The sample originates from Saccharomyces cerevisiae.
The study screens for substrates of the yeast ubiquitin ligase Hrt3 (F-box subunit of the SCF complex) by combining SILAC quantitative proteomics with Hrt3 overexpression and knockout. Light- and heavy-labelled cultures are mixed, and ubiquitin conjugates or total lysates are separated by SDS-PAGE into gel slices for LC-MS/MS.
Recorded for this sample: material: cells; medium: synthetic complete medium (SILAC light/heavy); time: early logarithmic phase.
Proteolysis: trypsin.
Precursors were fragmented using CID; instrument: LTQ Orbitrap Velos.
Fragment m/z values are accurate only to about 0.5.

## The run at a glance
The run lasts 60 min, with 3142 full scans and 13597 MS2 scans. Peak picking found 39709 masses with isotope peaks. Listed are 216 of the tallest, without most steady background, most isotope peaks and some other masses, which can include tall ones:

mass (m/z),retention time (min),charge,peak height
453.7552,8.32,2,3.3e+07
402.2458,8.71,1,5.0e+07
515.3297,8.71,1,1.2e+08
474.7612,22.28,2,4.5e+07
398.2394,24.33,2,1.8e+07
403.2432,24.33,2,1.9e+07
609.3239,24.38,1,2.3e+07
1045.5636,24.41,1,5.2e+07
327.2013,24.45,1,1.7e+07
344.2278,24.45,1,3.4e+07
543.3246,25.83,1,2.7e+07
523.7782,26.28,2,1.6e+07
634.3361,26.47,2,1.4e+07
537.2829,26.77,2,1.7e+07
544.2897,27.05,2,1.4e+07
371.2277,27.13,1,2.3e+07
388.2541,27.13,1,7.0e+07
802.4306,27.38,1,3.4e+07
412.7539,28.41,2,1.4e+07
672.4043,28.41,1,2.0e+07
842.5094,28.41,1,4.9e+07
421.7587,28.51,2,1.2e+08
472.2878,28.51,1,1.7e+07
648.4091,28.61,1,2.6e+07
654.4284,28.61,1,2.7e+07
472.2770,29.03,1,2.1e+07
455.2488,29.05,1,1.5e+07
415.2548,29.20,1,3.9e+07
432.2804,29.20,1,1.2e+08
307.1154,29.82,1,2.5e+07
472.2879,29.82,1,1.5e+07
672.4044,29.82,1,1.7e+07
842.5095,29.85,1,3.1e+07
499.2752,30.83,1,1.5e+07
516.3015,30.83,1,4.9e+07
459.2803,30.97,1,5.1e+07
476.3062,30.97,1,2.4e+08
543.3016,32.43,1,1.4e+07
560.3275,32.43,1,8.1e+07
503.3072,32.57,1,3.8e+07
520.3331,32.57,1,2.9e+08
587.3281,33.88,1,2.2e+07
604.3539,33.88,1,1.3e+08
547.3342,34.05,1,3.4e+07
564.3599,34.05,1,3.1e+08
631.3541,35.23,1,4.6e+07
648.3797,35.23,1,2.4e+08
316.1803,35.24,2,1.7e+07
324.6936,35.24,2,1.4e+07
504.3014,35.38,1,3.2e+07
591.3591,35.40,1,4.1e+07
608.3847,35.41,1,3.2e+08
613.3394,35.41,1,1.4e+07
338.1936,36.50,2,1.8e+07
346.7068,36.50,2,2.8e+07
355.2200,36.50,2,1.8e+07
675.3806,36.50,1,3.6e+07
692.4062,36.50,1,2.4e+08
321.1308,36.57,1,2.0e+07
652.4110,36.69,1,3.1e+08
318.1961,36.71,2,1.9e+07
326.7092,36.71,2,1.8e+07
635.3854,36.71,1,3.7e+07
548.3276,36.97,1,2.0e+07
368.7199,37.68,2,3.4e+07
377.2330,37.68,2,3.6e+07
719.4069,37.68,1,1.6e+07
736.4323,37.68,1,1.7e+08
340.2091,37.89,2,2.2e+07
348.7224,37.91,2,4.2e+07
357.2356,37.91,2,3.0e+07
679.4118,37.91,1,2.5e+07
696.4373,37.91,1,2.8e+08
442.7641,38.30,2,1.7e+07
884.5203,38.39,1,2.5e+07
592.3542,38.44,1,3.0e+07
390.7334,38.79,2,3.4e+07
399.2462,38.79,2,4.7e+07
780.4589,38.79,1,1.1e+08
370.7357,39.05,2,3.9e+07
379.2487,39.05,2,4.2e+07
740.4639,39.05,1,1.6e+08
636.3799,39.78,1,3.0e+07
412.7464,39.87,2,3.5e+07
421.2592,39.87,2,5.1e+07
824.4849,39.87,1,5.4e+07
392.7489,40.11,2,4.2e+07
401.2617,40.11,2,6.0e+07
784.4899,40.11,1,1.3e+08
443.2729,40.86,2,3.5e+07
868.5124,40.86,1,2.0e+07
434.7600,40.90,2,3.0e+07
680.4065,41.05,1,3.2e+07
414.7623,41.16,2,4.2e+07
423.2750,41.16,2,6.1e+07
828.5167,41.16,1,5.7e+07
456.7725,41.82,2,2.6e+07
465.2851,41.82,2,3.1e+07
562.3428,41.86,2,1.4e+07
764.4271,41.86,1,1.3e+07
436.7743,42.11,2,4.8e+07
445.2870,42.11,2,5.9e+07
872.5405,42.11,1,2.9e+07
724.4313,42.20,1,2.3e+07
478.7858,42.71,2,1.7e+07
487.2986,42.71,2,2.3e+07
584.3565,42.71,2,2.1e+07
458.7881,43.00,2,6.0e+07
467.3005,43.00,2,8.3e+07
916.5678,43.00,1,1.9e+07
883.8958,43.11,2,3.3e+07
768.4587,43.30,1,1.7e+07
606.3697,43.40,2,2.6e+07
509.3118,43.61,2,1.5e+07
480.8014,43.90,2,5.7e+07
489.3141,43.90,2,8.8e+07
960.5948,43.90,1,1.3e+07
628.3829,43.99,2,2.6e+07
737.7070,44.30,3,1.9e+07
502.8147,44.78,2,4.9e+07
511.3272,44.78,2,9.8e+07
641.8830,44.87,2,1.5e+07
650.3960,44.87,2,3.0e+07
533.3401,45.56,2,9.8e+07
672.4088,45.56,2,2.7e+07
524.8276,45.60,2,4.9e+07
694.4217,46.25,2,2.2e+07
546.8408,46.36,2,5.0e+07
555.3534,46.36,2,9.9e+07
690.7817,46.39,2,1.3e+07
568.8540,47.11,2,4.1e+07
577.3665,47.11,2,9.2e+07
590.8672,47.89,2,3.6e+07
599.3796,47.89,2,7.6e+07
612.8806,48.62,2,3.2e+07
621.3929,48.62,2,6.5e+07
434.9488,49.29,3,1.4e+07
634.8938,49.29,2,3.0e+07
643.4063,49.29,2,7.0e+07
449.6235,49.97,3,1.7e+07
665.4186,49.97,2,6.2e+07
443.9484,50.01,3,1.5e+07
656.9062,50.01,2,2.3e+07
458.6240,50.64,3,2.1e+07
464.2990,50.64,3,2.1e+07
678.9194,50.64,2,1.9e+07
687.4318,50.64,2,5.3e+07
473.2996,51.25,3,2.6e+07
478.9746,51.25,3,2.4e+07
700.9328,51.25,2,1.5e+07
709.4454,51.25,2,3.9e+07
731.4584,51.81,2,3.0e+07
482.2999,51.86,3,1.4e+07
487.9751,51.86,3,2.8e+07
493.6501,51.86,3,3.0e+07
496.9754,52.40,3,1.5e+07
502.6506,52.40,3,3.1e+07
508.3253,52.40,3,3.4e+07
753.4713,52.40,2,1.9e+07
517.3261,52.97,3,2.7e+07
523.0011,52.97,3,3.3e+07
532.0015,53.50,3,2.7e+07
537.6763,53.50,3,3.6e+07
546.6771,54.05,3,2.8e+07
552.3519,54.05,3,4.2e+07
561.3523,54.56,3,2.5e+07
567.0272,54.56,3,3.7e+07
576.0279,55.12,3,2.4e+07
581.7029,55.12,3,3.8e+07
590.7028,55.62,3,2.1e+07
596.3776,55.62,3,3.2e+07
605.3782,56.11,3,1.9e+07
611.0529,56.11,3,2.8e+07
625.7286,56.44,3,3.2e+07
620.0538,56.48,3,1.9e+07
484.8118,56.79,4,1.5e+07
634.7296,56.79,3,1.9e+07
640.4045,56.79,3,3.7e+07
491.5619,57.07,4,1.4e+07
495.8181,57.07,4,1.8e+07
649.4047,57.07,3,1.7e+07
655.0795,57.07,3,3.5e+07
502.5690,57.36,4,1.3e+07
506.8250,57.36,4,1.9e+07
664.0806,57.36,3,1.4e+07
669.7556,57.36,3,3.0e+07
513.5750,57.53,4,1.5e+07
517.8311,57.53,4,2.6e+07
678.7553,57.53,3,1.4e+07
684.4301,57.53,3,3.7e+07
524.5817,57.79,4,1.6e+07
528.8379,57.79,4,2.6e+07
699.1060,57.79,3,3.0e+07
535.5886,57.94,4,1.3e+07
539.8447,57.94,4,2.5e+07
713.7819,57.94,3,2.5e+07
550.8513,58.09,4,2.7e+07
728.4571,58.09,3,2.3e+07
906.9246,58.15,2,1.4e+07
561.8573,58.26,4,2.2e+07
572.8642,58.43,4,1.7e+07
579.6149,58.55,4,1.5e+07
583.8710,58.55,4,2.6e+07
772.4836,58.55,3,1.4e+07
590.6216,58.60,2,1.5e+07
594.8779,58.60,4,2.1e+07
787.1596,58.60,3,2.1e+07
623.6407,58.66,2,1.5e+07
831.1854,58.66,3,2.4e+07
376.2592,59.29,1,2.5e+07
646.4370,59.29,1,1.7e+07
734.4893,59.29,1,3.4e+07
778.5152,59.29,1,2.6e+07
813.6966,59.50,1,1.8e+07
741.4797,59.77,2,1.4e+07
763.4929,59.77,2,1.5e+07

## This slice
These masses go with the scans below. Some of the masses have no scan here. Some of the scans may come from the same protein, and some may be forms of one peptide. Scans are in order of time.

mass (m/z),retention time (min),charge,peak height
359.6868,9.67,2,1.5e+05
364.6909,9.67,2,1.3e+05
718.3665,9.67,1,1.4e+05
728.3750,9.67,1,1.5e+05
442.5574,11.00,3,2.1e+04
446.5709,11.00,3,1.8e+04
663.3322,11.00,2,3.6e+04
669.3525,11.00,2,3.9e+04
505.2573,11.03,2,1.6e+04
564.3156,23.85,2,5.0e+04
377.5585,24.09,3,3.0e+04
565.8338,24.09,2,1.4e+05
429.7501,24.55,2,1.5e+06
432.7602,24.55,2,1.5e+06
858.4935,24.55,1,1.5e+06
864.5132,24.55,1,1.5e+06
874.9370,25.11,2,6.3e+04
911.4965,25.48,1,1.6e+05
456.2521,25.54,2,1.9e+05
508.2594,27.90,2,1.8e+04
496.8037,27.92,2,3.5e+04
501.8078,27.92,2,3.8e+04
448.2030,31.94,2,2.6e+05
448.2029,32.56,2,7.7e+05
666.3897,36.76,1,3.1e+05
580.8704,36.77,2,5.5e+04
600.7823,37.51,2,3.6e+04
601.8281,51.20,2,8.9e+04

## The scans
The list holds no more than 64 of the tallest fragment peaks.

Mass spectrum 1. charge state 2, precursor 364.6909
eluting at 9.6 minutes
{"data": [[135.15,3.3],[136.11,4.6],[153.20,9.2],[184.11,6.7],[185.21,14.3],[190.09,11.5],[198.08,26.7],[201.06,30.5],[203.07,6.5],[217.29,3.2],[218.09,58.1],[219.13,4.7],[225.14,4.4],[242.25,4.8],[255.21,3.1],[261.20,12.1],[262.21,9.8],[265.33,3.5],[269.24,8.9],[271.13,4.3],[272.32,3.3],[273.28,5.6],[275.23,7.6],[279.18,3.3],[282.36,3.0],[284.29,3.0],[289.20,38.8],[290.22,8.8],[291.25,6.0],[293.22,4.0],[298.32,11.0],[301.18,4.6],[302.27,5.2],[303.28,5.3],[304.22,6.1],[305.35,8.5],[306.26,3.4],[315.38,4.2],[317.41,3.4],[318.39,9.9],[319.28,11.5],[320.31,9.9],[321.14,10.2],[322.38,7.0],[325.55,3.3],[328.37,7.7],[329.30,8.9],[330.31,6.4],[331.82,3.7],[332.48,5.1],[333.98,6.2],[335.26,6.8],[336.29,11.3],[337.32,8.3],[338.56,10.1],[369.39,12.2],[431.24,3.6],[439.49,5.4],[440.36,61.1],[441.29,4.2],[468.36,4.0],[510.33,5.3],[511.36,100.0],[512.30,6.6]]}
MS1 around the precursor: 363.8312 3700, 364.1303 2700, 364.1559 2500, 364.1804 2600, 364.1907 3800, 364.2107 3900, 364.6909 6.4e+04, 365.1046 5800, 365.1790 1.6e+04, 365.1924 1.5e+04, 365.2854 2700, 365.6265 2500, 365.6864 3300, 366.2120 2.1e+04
Peak assignments: y1 = 185.21; y2 = 298.32; y3 = 369.39; y4 = 440.36; y5 = 511.36; y6^2+ = 336.29; b2 = 218.09; b3 = 289.20; b5 = 431.24; b3-H2O = 271.13; a2 = 190.09; a3 = 261.20; y4 isotope = 441.29; y5 isotope = 512.30
Call: GC[+57.0215]AAALR[+10.0083] (almost certain)

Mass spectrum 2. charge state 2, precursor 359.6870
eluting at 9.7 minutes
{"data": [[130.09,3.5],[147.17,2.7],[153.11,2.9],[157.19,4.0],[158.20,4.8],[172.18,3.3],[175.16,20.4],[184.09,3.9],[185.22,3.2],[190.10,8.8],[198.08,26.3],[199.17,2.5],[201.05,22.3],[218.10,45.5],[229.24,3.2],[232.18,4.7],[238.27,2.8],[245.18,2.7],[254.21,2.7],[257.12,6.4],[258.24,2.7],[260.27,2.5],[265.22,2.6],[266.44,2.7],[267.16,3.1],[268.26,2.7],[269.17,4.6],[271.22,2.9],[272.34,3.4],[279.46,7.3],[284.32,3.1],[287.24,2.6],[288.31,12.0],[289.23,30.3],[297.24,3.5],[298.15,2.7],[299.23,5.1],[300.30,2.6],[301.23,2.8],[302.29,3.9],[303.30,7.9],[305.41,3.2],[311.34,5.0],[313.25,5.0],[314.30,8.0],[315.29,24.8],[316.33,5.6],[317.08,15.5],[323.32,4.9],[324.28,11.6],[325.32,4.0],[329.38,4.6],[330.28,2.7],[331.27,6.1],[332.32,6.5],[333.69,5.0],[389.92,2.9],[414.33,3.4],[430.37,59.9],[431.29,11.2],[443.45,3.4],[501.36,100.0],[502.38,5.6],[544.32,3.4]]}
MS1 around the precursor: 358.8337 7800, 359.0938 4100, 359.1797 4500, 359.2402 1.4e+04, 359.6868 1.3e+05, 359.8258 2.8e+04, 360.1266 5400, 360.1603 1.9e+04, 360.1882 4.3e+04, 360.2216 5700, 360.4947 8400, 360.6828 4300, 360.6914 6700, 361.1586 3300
Relative to scan 1, the neutral mass is about 10.01 Da lighter. Recurring here: scan 1's b2, b3 and b5. Moved by the same mass: that scan's y1 to 175.16, y2 to 288.31, y4 to 430.37, y5 to 501.36.
Peak assignments: y1 = 175.16; y2 = 288.31; y4 = 430.37; y5 = 501.36; b2 = 218.10; b3 = 289.23; b5 = 431.29; b6 = 544.32; y1-H2O = 157.19; y1-NH3 = 158.20; a2 = 190.10; y5 isotope = 502.38
Call: GC[+57.0215]AAALR (almost certain)

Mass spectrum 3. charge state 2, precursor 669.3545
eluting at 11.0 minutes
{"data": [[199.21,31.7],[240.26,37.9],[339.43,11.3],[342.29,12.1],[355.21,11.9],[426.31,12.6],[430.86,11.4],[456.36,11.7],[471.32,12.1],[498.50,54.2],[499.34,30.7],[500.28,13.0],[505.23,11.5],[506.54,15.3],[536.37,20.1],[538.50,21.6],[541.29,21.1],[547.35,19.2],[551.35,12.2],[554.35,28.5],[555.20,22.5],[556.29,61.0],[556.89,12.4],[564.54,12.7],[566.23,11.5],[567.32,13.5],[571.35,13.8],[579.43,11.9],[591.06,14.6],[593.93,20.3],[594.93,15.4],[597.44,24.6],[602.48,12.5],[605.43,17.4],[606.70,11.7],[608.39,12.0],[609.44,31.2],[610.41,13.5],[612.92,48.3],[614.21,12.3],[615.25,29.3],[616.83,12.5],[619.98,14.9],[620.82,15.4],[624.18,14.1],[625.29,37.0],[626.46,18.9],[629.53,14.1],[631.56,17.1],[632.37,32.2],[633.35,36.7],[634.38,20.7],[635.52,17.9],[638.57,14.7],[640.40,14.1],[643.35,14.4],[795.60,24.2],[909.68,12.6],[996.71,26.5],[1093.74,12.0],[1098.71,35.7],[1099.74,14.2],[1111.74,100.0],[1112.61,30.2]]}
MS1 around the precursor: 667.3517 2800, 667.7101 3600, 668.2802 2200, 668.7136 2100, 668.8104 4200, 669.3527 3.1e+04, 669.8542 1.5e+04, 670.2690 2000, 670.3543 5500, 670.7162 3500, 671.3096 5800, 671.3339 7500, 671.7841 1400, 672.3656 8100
Peak assignments: y2 = 240.26; y4 = 498.50; y5 = 632.37; y6 = 795.60; y7 = 909.68; y8 = 996.71; y9 = 1111.74; y9^2+ = 556.29; y10^2+ = 612.92; b3 = 342.29; b9 = 1098.71; a2 = 199.21; b9 isotope = 1099.74; y9 isotope = 1112.61
Call: IIDSNYK[+6.0201]EESK[+6.0201] (almost certain)

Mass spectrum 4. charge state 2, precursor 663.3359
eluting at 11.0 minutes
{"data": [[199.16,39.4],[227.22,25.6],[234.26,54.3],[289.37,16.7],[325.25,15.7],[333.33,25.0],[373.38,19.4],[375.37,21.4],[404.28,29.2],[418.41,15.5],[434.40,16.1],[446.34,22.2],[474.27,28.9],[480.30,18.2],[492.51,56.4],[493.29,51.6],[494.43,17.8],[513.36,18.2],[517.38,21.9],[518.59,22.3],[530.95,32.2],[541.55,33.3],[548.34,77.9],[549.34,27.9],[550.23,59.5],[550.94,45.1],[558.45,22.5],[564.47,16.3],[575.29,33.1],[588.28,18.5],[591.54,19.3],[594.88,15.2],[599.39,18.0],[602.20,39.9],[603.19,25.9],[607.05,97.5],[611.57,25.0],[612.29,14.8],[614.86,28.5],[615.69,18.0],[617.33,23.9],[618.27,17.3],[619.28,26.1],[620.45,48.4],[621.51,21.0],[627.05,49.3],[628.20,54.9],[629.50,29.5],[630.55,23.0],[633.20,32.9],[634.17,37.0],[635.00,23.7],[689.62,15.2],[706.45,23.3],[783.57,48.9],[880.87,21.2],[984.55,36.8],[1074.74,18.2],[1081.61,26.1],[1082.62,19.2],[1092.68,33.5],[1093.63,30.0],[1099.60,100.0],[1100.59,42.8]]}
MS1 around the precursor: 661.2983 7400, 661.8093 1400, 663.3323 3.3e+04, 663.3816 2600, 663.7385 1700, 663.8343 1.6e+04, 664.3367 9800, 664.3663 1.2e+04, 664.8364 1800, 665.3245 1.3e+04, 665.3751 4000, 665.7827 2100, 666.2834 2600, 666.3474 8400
Compared with scan 3, the neutral mass is about 12.04 Da lighter. Shifted by that mass, divided by the ion's charge: scan 3's y5 to 620.45, y6 to 783.57, y8 to 984.55, y9 to 1099.60, y10^2+ to 607.05.
Peak assignments: y2 = 234.26; y5 = 620.45; y6 = 783.57; y8 = 984.55; y9 = 1099.60; y10^2+ = 607.05; b2 = 227.22; b6 = 706.45; b9 = 1092.68; y9-H2O = 1081.61; a2 = 199.16; y5 isotope = 621.51; y9 isotope = 1100.59
Call: IIDSNYKEESK (almost certain)

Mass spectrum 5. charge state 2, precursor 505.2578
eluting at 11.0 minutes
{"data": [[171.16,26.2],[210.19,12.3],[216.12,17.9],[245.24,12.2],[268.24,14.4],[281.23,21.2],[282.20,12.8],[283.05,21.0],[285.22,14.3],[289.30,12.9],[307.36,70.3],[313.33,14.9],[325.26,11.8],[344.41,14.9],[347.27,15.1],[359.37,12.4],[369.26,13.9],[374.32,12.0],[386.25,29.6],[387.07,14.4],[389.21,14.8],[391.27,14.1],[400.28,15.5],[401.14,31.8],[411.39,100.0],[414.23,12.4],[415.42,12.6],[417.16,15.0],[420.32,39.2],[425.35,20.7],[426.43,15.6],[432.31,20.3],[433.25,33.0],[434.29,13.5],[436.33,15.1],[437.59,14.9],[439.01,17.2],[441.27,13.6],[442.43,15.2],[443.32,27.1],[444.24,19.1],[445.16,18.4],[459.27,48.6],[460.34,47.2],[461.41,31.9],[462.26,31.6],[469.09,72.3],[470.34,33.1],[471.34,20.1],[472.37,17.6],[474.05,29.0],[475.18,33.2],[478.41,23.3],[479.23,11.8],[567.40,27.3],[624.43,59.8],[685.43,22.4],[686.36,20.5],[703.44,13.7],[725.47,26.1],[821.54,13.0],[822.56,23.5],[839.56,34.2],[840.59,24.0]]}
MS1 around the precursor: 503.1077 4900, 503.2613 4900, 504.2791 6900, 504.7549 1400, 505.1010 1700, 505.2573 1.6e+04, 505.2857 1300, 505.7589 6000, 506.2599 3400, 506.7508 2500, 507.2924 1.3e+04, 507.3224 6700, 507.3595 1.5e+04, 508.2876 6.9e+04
Peak assignments: y2 = 210.19; y3 = 307.36; y4 = 436.33; y5 = 567.40; y6 = 624.43; y7 = 725.47; y8 = 839.56; y8^2+ = 420.32; b2 = 171.16; b3 = 285.22; b4 = 386.25; b5 = 443.32; b7 = 703.44; y3-H2O = 289.30; b3-NH3 = 268.24; b4-NH3 = 369.26; b5-H2O = 425.35; b7-H2O = 685.43
Call: AVNTGMEPGK[+6.0201] (almost certain)

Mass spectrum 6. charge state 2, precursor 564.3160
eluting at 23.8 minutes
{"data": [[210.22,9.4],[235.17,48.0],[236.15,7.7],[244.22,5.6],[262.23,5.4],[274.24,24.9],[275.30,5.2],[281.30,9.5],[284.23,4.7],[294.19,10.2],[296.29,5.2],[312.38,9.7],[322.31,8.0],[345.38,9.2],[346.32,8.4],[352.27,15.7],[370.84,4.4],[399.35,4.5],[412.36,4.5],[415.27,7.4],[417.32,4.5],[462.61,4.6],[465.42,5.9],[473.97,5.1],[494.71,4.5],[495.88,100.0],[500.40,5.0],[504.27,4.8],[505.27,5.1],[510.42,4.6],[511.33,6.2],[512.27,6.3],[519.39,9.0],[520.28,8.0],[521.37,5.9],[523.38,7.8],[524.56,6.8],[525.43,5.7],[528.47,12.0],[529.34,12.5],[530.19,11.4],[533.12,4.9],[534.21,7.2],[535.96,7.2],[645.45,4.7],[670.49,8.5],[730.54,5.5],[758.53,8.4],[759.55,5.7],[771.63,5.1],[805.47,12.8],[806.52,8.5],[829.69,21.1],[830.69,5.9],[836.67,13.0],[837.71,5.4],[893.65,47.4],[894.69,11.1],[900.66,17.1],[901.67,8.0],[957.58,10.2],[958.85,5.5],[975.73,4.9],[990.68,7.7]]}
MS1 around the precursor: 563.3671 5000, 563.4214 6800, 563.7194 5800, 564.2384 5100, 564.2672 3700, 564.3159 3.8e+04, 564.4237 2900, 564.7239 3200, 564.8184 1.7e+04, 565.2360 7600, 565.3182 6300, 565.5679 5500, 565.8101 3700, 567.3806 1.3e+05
Peak assignments: y2 = 210.22; y3 = 281.30; y4 = 352.27; y5 = 465.42; y9 = 836.67; y10 = 893.65; y11 = 990.68; y11^2+ = 495.88; b2 = 235.17; b3-H2O = 274.24; b7-H2O = 645.45; b8-H2O = 758.53; b11-H2O = 957.58; y9 isotope = 837.71; y10 isotope = 894.69
Call: HPGLGNSIAAGK[+6.0201] (almost certain)

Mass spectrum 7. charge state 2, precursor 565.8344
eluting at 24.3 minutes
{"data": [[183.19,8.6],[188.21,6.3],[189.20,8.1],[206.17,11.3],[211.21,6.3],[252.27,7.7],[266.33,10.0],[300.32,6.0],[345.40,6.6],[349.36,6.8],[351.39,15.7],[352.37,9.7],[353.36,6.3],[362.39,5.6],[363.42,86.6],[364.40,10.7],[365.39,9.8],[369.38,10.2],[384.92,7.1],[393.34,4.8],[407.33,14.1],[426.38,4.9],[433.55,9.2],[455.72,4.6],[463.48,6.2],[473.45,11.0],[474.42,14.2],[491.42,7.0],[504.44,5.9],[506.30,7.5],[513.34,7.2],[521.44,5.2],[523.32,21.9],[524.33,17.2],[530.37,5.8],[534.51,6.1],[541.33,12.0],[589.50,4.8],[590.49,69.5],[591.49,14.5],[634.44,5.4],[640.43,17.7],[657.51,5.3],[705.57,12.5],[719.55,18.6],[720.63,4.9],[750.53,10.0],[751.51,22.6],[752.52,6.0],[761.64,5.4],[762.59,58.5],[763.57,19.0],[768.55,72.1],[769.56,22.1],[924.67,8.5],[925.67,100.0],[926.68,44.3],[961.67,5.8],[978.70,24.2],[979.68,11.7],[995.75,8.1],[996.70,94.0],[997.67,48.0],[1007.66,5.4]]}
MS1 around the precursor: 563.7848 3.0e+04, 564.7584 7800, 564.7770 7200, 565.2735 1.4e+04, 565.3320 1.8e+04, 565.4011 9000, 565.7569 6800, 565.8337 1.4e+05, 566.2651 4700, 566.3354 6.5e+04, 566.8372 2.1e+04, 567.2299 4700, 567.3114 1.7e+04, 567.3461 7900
Peak assignments: y2 = 266.33; y3 = 363.42; y4 = 491.42; y5 = 590.49; y6 = 705.57; y7 = 762.59; y8 = 925.67; y8^2+ = 463.48; y9 = 996.70; b2 = 206.17; b3 = 369.38; b4 = 426.38; b5 = 541.33; b6 = 640.43; b7 = 768.55; b8^2+ = 433.55; b9 = 978.70; y3-H2O = 345.40; y4-H2O = 473.45; y4-NH3 = 474.42; b2-H2O = 188.21; b2-NH3 = 189.20; b3-H2O = 351.39; b5-H2O = 523.32; b7-H2O = 750.53; b7-NH3 = 751.51; b9-NH3 = 961.67; y3 isotope = 364.40; y5 isotope = 591.49; b7-NH3 isotope = 752.52; y7 isotope = 763.57; b7 isotope = 769.56; y8 isotope = 926.68; y9 isotope = 997.67
Call: K[+6.0201]AYGDVQPLK[+6.0201] (almost certain)

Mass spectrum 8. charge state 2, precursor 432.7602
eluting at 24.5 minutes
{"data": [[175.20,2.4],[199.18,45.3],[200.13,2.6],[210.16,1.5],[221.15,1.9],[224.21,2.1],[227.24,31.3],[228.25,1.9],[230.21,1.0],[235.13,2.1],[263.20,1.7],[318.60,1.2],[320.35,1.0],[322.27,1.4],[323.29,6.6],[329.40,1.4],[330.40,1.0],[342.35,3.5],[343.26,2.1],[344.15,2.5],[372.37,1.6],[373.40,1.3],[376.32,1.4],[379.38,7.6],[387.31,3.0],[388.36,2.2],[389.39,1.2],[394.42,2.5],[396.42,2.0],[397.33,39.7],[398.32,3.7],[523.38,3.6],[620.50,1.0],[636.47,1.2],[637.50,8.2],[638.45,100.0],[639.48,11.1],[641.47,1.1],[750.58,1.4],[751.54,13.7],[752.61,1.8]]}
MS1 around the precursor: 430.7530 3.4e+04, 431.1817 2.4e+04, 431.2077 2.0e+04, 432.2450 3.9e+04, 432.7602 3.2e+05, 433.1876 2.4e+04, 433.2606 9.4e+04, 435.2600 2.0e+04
Peak assignments: y2 = 224.21; y3 = 323.29; y4 = 394.42; y5 = 523.38; y6 = 638.45; y7 = 751.54; b2 = 227.24; b3 = 342.35; a2 = 199.18; y6 isotope = 639.48; y7 isotope = 752.61
Call: ILDEAVAK[+6.0201] (almost certain)

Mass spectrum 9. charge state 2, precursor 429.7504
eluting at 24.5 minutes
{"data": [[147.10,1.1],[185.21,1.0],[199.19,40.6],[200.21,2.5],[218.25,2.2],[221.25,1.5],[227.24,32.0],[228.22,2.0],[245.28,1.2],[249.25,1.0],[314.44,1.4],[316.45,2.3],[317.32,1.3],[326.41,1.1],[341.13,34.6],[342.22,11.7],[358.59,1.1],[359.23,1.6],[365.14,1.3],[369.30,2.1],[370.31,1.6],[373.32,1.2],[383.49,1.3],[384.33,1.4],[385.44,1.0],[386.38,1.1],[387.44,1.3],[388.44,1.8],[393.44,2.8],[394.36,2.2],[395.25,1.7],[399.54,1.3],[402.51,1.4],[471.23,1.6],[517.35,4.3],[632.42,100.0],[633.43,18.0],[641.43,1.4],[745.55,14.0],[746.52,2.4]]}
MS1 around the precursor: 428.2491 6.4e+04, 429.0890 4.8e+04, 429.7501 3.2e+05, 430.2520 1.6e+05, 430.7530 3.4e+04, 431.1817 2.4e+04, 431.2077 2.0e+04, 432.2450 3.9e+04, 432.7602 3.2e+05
Compared with scan 8, this peptide measures about 6.02 Da lighter. The peaks in common include scan 8's b2. Shifted by that mass: scan 8's y2 to 218.25, y5 to 517.35, y6 to 632.42, y7 to 745.55.
Peak assignments: y2 = 218.25; y5 = 517.35; y6 = 632.42; y7 = 745.55; b2 = 227.24; a2 = 199.19; y6 isotope = 633.43; y7 isotope = 746.52
Call: ILDEAVAK (almost certain)

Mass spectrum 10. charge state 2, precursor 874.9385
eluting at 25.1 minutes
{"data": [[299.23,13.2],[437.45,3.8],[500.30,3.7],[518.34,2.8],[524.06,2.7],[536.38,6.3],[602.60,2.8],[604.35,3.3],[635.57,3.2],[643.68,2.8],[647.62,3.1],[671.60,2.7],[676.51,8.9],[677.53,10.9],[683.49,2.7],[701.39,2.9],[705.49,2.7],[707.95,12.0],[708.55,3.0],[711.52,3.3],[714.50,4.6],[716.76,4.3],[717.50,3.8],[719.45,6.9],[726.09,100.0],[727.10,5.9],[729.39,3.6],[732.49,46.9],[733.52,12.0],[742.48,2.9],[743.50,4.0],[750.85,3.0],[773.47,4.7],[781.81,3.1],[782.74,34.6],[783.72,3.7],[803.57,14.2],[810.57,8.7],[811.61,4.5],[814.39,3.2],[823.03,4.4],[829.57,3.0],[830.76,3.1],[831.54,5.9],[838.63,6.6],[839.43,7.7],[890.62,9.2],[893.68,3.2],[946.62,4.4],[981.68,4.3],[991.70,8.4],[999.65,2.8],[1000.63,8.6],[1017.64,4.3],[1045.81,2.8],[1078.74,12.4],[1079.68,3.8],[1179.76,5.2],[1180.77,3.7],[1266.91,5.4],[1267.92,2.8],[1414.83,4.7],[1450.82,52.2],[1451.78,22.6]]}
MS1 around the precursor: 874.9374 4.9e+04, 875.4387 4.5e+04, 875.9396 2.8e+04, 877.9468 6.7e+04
Peak assignments: y5 = 536.38; y6 = 635.57; y7 = 732.49; y8 = 803.57; y9 = 890.62; y10 = 991.70; y11 = 1078.74; y12 = 1179.76; y13 = 1266.91; y14^2+ = 677.53; y15 = 1450.82; y15^2+ = 726.09; y16^2+ = 782.74; b3 = 299.23; b7 = 671.60; b10 = 946.62; b11 = 1017.64; y5-H2O = 518.34; y7-H2O = 714.50; b11-H2O = 999.65; b11-NH3 = 1000.63; a9 = 831.54; y7 isotope = 733.52; y11 isotope = 1079.68; y12 isotope = 1180.77; y13 isotope = 1267.92; y15 isotope = 1451.78
Call: NALPSSTSTSAPVSSTNK (almost certain)

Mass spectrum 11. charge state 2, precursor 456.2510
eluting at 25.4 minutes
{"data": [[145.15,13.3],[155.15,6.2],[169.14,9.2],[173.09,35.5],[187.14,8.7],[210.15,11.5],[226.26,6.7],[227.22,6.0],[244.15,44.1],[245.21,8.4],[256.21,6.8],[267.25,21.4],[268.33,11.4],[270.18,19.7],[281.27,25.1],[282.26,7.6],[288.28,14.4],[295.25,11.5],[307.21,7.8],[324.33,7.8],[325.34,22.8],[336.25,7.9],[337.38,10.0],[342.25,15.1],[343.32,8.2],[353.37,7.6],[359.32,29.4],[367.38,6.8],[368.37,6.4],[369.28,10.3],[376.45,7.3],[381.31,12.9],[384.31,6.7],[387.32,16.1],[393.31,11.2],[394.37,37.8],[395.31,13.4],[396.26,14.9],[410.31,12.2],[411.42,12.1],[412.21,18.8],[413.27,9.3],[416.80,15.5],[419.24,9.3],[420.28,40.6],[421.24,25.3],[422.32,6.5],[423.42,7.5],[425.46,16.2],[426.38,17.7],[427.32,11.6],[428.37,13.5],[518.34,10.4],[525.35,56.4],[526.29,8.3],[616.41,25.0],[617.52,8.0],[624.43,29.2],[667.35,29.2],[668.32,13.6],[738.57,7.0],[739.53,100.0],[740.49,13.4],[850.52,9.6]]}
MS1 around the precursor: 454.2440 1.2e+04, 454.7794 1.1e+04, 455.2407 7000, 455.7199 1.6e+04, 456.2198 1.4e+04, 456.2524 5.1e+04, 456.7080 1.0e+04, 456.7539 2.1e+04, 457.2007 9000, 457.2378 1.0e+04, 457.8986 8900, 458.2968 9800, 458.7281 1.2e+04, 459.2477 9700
Peak assignments: y2 = 210.15; y3 = 281.27; y4 = 394.37; y5 = 525.35; y6 = 624.43; y7 = 739.53; b2 = 173.09; b3 = 288.28; b4 = 387.32; b5 = 518.34; b2-H2O = 155.15; b3-H2O = 270.18; b4-H2O = 369.28; a2 = 145.15; y4 isotope = 395.31; y5 isotope = 526.29; y7 isotope = 740.49
Call: ATDVMLAGK[+6.0201] (almost certain)

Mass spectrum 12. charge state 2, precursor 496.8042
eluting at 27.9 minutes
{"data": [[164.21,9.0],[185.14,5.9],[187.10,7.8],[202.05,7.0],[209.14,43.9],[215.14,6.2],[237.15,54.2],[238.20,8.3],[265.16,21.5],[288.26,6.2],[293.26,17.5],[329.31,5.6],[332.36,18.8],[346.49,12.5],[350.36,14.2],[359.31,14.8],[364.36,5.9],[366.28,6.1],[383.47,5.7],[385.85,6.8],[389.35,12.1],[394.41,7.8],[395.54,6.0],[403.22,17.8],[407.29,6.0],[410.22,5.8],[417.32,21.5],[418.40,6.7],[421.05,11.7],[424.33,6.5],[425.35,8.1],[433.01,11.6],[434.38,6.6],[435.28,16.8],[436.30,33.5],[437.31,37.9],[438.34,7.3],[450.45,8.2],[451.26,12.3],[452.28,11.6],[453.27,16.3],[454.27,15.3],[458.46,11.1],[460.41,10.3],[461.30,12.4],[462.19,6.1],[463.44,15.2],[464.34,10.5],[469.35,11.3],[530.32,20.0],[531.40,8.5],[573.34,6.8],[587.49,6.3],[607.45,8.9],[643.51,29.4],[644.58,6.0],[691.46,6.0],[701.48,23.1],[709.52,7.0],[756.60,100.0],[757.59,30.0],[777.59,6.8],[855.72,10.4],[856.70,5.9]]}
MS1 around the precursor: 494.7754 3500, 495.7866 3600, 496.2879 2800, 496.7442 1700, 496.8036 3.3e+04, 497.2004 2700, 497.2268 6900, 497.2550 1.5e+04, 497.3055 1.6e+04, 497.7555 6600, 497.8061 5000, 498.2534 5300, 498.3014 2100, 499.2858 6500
Peak assignments: y4 = 417.32; y5 = 530.32; y6 = 643.51; y7 = 756.60; y8 = 855.72; b2 = 237.15; b3 = 350.36; b4 = 463.44; y2-NH3 = 215.14; y3-NH3 = 329.31; b3-H2O = 332.36; y4^2+ or a2 = 209.14; y4 isotope = 418.40; y5 isotope = 531.40; y6 isotope = 644.58; y7 isotope = 757.59; y8 isotope = 856.70
Call: HVILLANGR (almost certain)

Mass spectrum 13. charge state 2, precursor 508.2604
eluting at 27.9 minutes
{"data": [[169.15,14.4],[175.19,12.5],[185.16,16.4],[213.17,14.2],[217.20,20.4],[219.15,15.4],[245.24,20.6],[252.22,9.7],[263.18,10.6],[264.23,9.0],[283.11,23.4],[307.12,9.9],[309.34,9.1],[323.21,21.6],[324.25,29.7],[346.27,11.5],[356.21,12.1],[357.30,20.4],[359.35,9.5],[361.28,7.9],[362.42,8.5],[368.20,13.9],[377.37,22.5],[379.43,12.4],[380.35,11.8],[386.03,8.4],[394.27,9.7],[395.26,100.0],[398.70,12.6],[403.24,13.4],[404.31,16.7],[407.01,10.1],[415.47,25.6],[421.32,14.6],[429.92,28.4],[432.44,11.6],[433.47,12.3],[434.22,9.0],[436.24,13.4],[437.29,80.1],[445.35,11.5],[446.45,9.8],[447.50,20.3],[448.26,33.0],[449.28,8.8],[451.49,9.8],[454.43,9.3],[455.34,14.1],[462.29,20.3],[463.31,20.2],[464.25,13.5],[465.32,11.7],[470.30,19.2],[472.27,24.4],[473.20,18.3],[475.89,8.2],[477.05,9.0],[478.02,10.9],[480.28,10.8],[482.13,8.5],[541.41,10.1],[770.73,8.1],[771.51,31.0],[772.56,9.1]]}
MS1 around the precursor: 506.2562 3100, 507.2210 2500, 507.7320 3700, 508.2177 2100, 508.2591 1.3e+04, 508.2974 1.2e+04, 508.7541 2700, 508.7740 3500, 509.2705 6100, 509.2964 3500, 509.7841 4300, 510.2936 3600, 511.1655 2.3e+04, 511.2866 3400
Peak assignments: y1 = 185.16; y3 = 357.30; y4 = 470.30; y5 = 541.41; y7 = 771.51; b2 = 245.24; b3 = 346.27; a2 = 217.20; y7 isotope = 772.56
Call: LMTEAIGDR[+10.0083] (highly likely)

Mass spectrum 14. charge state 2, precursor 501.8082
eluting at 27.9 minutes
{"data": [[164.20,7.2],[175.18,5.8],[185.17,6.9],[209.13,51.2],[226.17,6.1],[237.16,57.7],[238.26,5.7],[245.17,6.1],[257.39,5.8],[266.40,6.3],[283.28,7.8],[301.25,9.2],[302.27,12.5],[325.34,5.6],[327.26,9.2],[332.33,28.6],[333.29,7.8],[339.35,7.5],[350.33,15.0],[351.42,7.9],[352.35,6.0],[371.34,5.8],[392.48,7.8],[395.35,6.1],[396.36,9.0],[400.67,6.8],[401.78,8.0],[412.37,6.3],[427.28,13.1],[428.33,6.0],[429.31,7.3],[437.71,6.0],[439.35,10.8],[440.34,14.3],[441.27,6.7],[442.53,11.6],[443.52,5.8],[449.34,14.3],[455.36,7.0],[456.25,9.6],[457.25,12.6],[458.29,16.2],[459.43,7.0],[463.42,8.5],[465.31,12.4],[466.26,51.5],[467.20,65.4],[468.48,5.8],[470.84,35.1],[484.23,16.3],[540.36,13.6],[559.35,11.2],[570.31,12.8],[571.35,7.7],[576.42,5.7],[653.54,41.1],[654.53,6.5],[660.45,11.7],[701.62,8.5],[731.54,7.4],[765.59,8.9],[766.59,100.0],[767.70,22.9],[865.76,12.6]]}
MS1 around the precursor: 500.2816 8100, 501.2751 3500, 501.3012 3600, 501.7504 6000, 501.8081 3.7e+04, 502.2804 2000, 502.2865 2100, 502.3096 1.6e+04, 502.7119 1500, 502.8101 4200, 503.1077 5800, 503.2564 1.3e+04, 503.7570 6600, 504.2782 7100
Compared with scan 12, the neutral mass is about 10.01 Da heavier. Recurring here: that scan's b2, b3 and b4. Shifted by that mass: that scan's y4 to 427.28, y5 to 540.36, y6 to 653.54, y7 to 766.59, y8 to 865.76.
Peak assignments: y1 = 185.17; y4 = 427.28; y5 = 540.36; y6 = 653.54; y6^2+ = 327.26; y7 = 766.59; y8 = 865.76; b2 = 237.16; b3 = 350.33; b4 = 463.42; b5 = 576.42; y3-NH3 = 339.35; b3-H2O = 332.33; a2 = 209.13; y6 isotope = 654.53; y7 isotope = 767.70
Call: HVILLANGR[+10.0083] (almost certain)

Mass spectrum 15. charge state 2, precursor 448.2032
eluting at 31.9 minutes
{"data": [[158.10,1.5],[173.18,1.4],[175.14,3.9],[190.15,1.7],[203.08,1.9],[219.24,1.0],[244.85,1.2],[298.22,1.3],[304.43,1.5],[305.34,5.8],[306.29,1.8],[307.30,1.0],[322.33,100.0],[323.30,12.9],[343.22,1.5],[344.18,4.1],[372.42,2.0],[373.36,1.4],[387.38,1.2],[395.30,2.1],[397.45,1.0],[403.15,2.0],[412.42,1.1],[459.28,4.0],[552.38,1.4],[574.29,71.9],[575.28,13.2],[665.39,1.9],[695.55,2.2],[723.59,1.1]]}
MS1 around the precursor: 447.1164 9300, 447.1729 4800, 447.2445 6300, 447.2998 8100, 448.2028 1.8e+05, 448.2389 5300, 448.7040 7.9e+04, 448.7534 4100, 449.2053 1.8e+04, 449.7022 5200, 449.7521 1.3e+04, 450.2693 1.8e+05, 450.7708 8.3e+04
Peak assignments: no assignments
Call: unidentified

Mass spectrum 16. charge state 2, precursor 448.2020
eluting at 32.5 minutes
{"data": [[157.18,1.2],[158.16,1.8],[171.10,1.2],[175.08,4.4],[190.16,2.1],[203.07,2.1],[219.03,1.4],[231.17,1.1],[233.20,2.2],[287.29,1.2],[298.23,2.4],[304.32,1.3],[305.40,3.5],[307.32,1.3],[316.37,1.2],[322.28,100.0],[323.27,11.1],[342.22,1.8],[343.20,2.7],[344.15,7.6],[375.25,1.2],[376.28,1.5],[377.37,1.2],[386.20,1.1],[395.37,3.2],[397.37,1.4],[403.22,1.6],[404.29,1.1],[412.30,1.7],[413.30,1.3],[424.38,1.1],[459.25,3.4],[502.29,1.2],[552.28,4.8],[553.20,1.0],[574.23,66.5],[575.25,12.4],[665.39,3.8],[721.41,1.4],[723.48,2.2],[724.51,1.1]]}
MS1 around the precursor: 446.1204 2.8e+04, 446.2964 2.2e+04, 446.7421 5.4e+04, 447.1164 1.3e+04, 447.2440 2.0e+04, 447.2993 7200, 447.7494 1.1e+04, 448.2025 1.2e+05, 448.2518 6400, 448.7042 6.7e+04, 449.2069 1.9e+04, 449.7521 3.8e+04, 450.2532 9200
Peak assignments: y3 = 343.20; y5 = 574.23; b2 = 175.08; b3 = 322.28; y5 isotope = 575.25
Call: SSFC[+57.0215]ATGR[+10.0083] (highly likely)

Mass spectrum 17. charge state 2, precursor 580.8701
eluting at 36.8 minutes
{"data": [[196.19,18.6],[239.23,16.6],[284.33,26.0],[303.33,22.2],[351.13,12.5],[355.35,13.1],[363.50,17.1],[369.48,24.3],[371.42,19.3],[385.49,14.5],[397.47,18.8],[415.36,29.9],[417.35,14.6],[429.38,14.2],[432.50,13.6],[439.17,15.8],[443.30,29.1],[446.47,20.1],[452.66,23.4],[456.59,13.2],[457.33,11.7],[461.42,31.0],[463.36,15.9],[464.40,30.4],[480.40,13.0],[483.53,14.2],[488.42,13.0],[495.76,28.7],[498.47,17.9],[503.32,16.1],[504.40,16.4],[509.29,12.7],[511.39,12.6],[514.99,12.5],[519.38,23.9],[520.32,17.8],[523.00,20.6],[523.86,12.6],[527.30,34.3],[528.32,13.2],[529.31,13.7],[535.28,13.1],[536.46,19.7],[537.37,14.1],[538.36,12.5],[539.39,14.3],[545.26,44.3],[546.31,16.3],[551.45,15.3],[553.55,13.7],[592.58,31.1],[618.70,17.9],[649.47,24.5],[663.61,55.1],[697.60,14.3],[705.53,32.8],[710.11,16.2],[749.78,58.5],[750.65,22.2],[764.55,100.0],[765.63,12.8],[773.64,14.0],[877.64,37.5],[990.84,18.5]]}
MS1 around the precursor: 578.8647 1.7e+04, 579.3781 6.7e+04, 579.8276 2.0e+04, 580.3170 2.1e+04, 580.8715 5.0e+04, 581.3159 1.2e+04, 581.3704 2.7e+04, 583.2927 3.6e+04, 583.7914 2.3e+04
Peak assignments: y3 = 363.50; y4 = 464.40; y5 = 592.58; y6 = 663.61; y7 = 764.55; y8 = 877.64; y9 = 990.84; b3 = 284.33; b4 = 397.47; b5 = 498.47; b7 = 697.60; y4-H2O = 446.47; b5-H2O = 480.40; b6-H2O = 551.45; a4 = 369.48; y7 isotope = 765.63
Call: VAIITAQTPLK[+6.0201] (almost certain)

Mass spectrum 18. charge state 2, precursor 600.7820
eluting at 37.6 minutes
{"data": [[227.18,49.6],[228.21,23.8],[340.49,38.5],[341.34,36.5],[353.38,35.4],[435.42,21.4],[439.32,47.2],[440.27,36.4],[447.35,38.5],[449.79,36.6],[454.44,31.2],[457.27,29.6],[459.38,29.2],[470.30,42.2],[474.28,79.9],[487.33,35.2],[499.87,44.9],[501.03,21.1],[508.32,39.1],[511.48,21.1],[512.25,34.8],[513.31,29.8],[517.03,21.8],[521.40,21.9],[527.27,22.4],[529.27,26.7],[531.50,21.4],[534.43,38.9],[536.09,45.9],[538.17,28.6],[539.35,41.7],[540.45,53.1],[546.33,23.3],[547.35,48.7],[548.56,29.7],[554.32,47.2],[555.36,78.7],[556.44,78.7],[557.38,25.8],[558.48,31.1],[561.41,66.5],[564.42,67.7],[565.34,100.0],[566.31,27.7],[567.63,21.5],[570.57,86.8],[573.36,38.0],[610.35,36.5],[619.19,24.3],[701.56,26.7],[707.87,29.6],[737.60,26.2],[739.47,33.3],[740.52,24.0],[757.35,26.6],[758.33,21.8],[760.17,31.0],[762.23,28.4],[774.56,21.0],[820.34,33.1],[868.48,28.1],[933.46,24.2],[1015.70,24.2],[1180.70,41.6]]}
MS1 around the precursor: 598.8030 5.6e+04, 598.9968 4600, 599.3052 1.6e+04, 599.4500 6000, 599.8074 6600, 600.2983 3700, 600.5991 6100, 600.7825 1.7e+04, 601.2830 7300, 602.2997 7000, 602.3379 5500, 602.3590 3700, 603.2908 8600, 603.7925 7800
Peak assignments: y3 = 447.35; y4 = 610.35; y5 = 739.47; y6 = 868.48; y7 = 1015.70; y7^2+ = 508.32; y8^2+ = 565.34
Call: ANFEEYYVR[+10.0083] (almost certain)

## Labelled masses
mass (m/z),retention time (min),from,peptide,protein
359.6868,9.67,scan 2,GC[+57.0215]AAALR,SAH1
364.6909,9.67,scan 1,GC[+57.0215]AAALR[+10.0083],SAH1
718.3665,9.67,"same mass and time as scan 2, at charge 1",GC[+57.0215]AAALR,SAH1
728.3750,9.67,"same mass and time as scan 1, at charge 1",GC[+57.0215]AAALR[+10.0083],SAH1
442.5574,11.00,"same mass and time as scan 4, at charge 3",IIDSNYKEESK,SSO2
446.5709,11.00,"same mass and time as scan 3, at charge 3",IIDSNYK[+6.0201]EESK[+6.0201],SSO2
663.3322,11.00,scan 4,IIDSNYKEESK,SSO2
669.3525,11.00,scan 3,IIDSNYK[+6.0201]EESK[+6.0201],SSO2
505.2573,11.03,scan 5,AVNTGMEPGK[+6.0201],RPP0
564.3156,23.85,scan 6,HPGLGNSIAAGK[+6.0201],DCS1
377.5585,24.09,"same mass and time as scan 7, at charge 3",K[+6.0201]AYGDVQPLK[+6.0201],SAH1
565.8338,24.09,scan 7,K[+6.0201]AYGDVQPLK[+6.0201],SAH1
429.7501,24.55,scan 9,ILDEAVAK,SAH1
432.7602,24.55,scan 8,ILDEAVAK[+6.0201],SAH1
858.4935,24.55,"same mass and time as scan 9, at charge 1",ILDEAVAK,SAH1
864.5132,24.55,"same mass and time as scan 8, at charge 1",ILDEAVAK[+6.0201],SAH1
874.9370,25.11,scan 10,NALPSSTSTSAPVSSTNK,AHA1
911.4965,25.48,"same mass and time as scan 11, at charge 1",ATDVMLAGK[+6.0201],SAH1
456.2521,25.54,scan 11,ATDVMLAGK[+6.0201],SAH1
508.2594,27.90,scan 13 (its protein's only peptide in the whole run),LMTEAIGDR[+10.0083],GUA1 (rests on one peptide)
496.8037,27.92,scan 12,HVILLANGR,SAH1
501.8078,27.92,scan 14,HVILLANGR[+10.0083],SAH1
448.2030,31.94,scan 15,unassigned,-
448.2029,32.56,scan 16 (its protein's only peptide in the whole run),SSFC[+57.0215]ATGR[+10.0083],SAK1 (rests on one peptide)
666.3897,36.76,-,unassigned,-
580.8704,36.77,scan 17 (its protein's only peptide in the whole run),VAIITAQTPLK[+6.0201],GAP1 (rests on one peptide)
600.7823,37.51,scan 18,ANFEEYYVR[+10.0083],AHA1
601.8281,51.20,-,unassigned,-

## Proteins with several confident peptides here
- Scans 1, 2, 7, 8, 9, 11, 12 and 14: 5 peptides of Adenosylhomocysteinase (SAH1, P39954). These scans cover residues 38-47, 209-217, 230-236, 338-346 and 406-413 of its 449 residues.
- Scans 10 and 18: 2 peptides of Hsp90 co-chaperone AHA1 (AHA1, Q12449). These scans cover residues 187-204 and 330-338 of its 350 residues.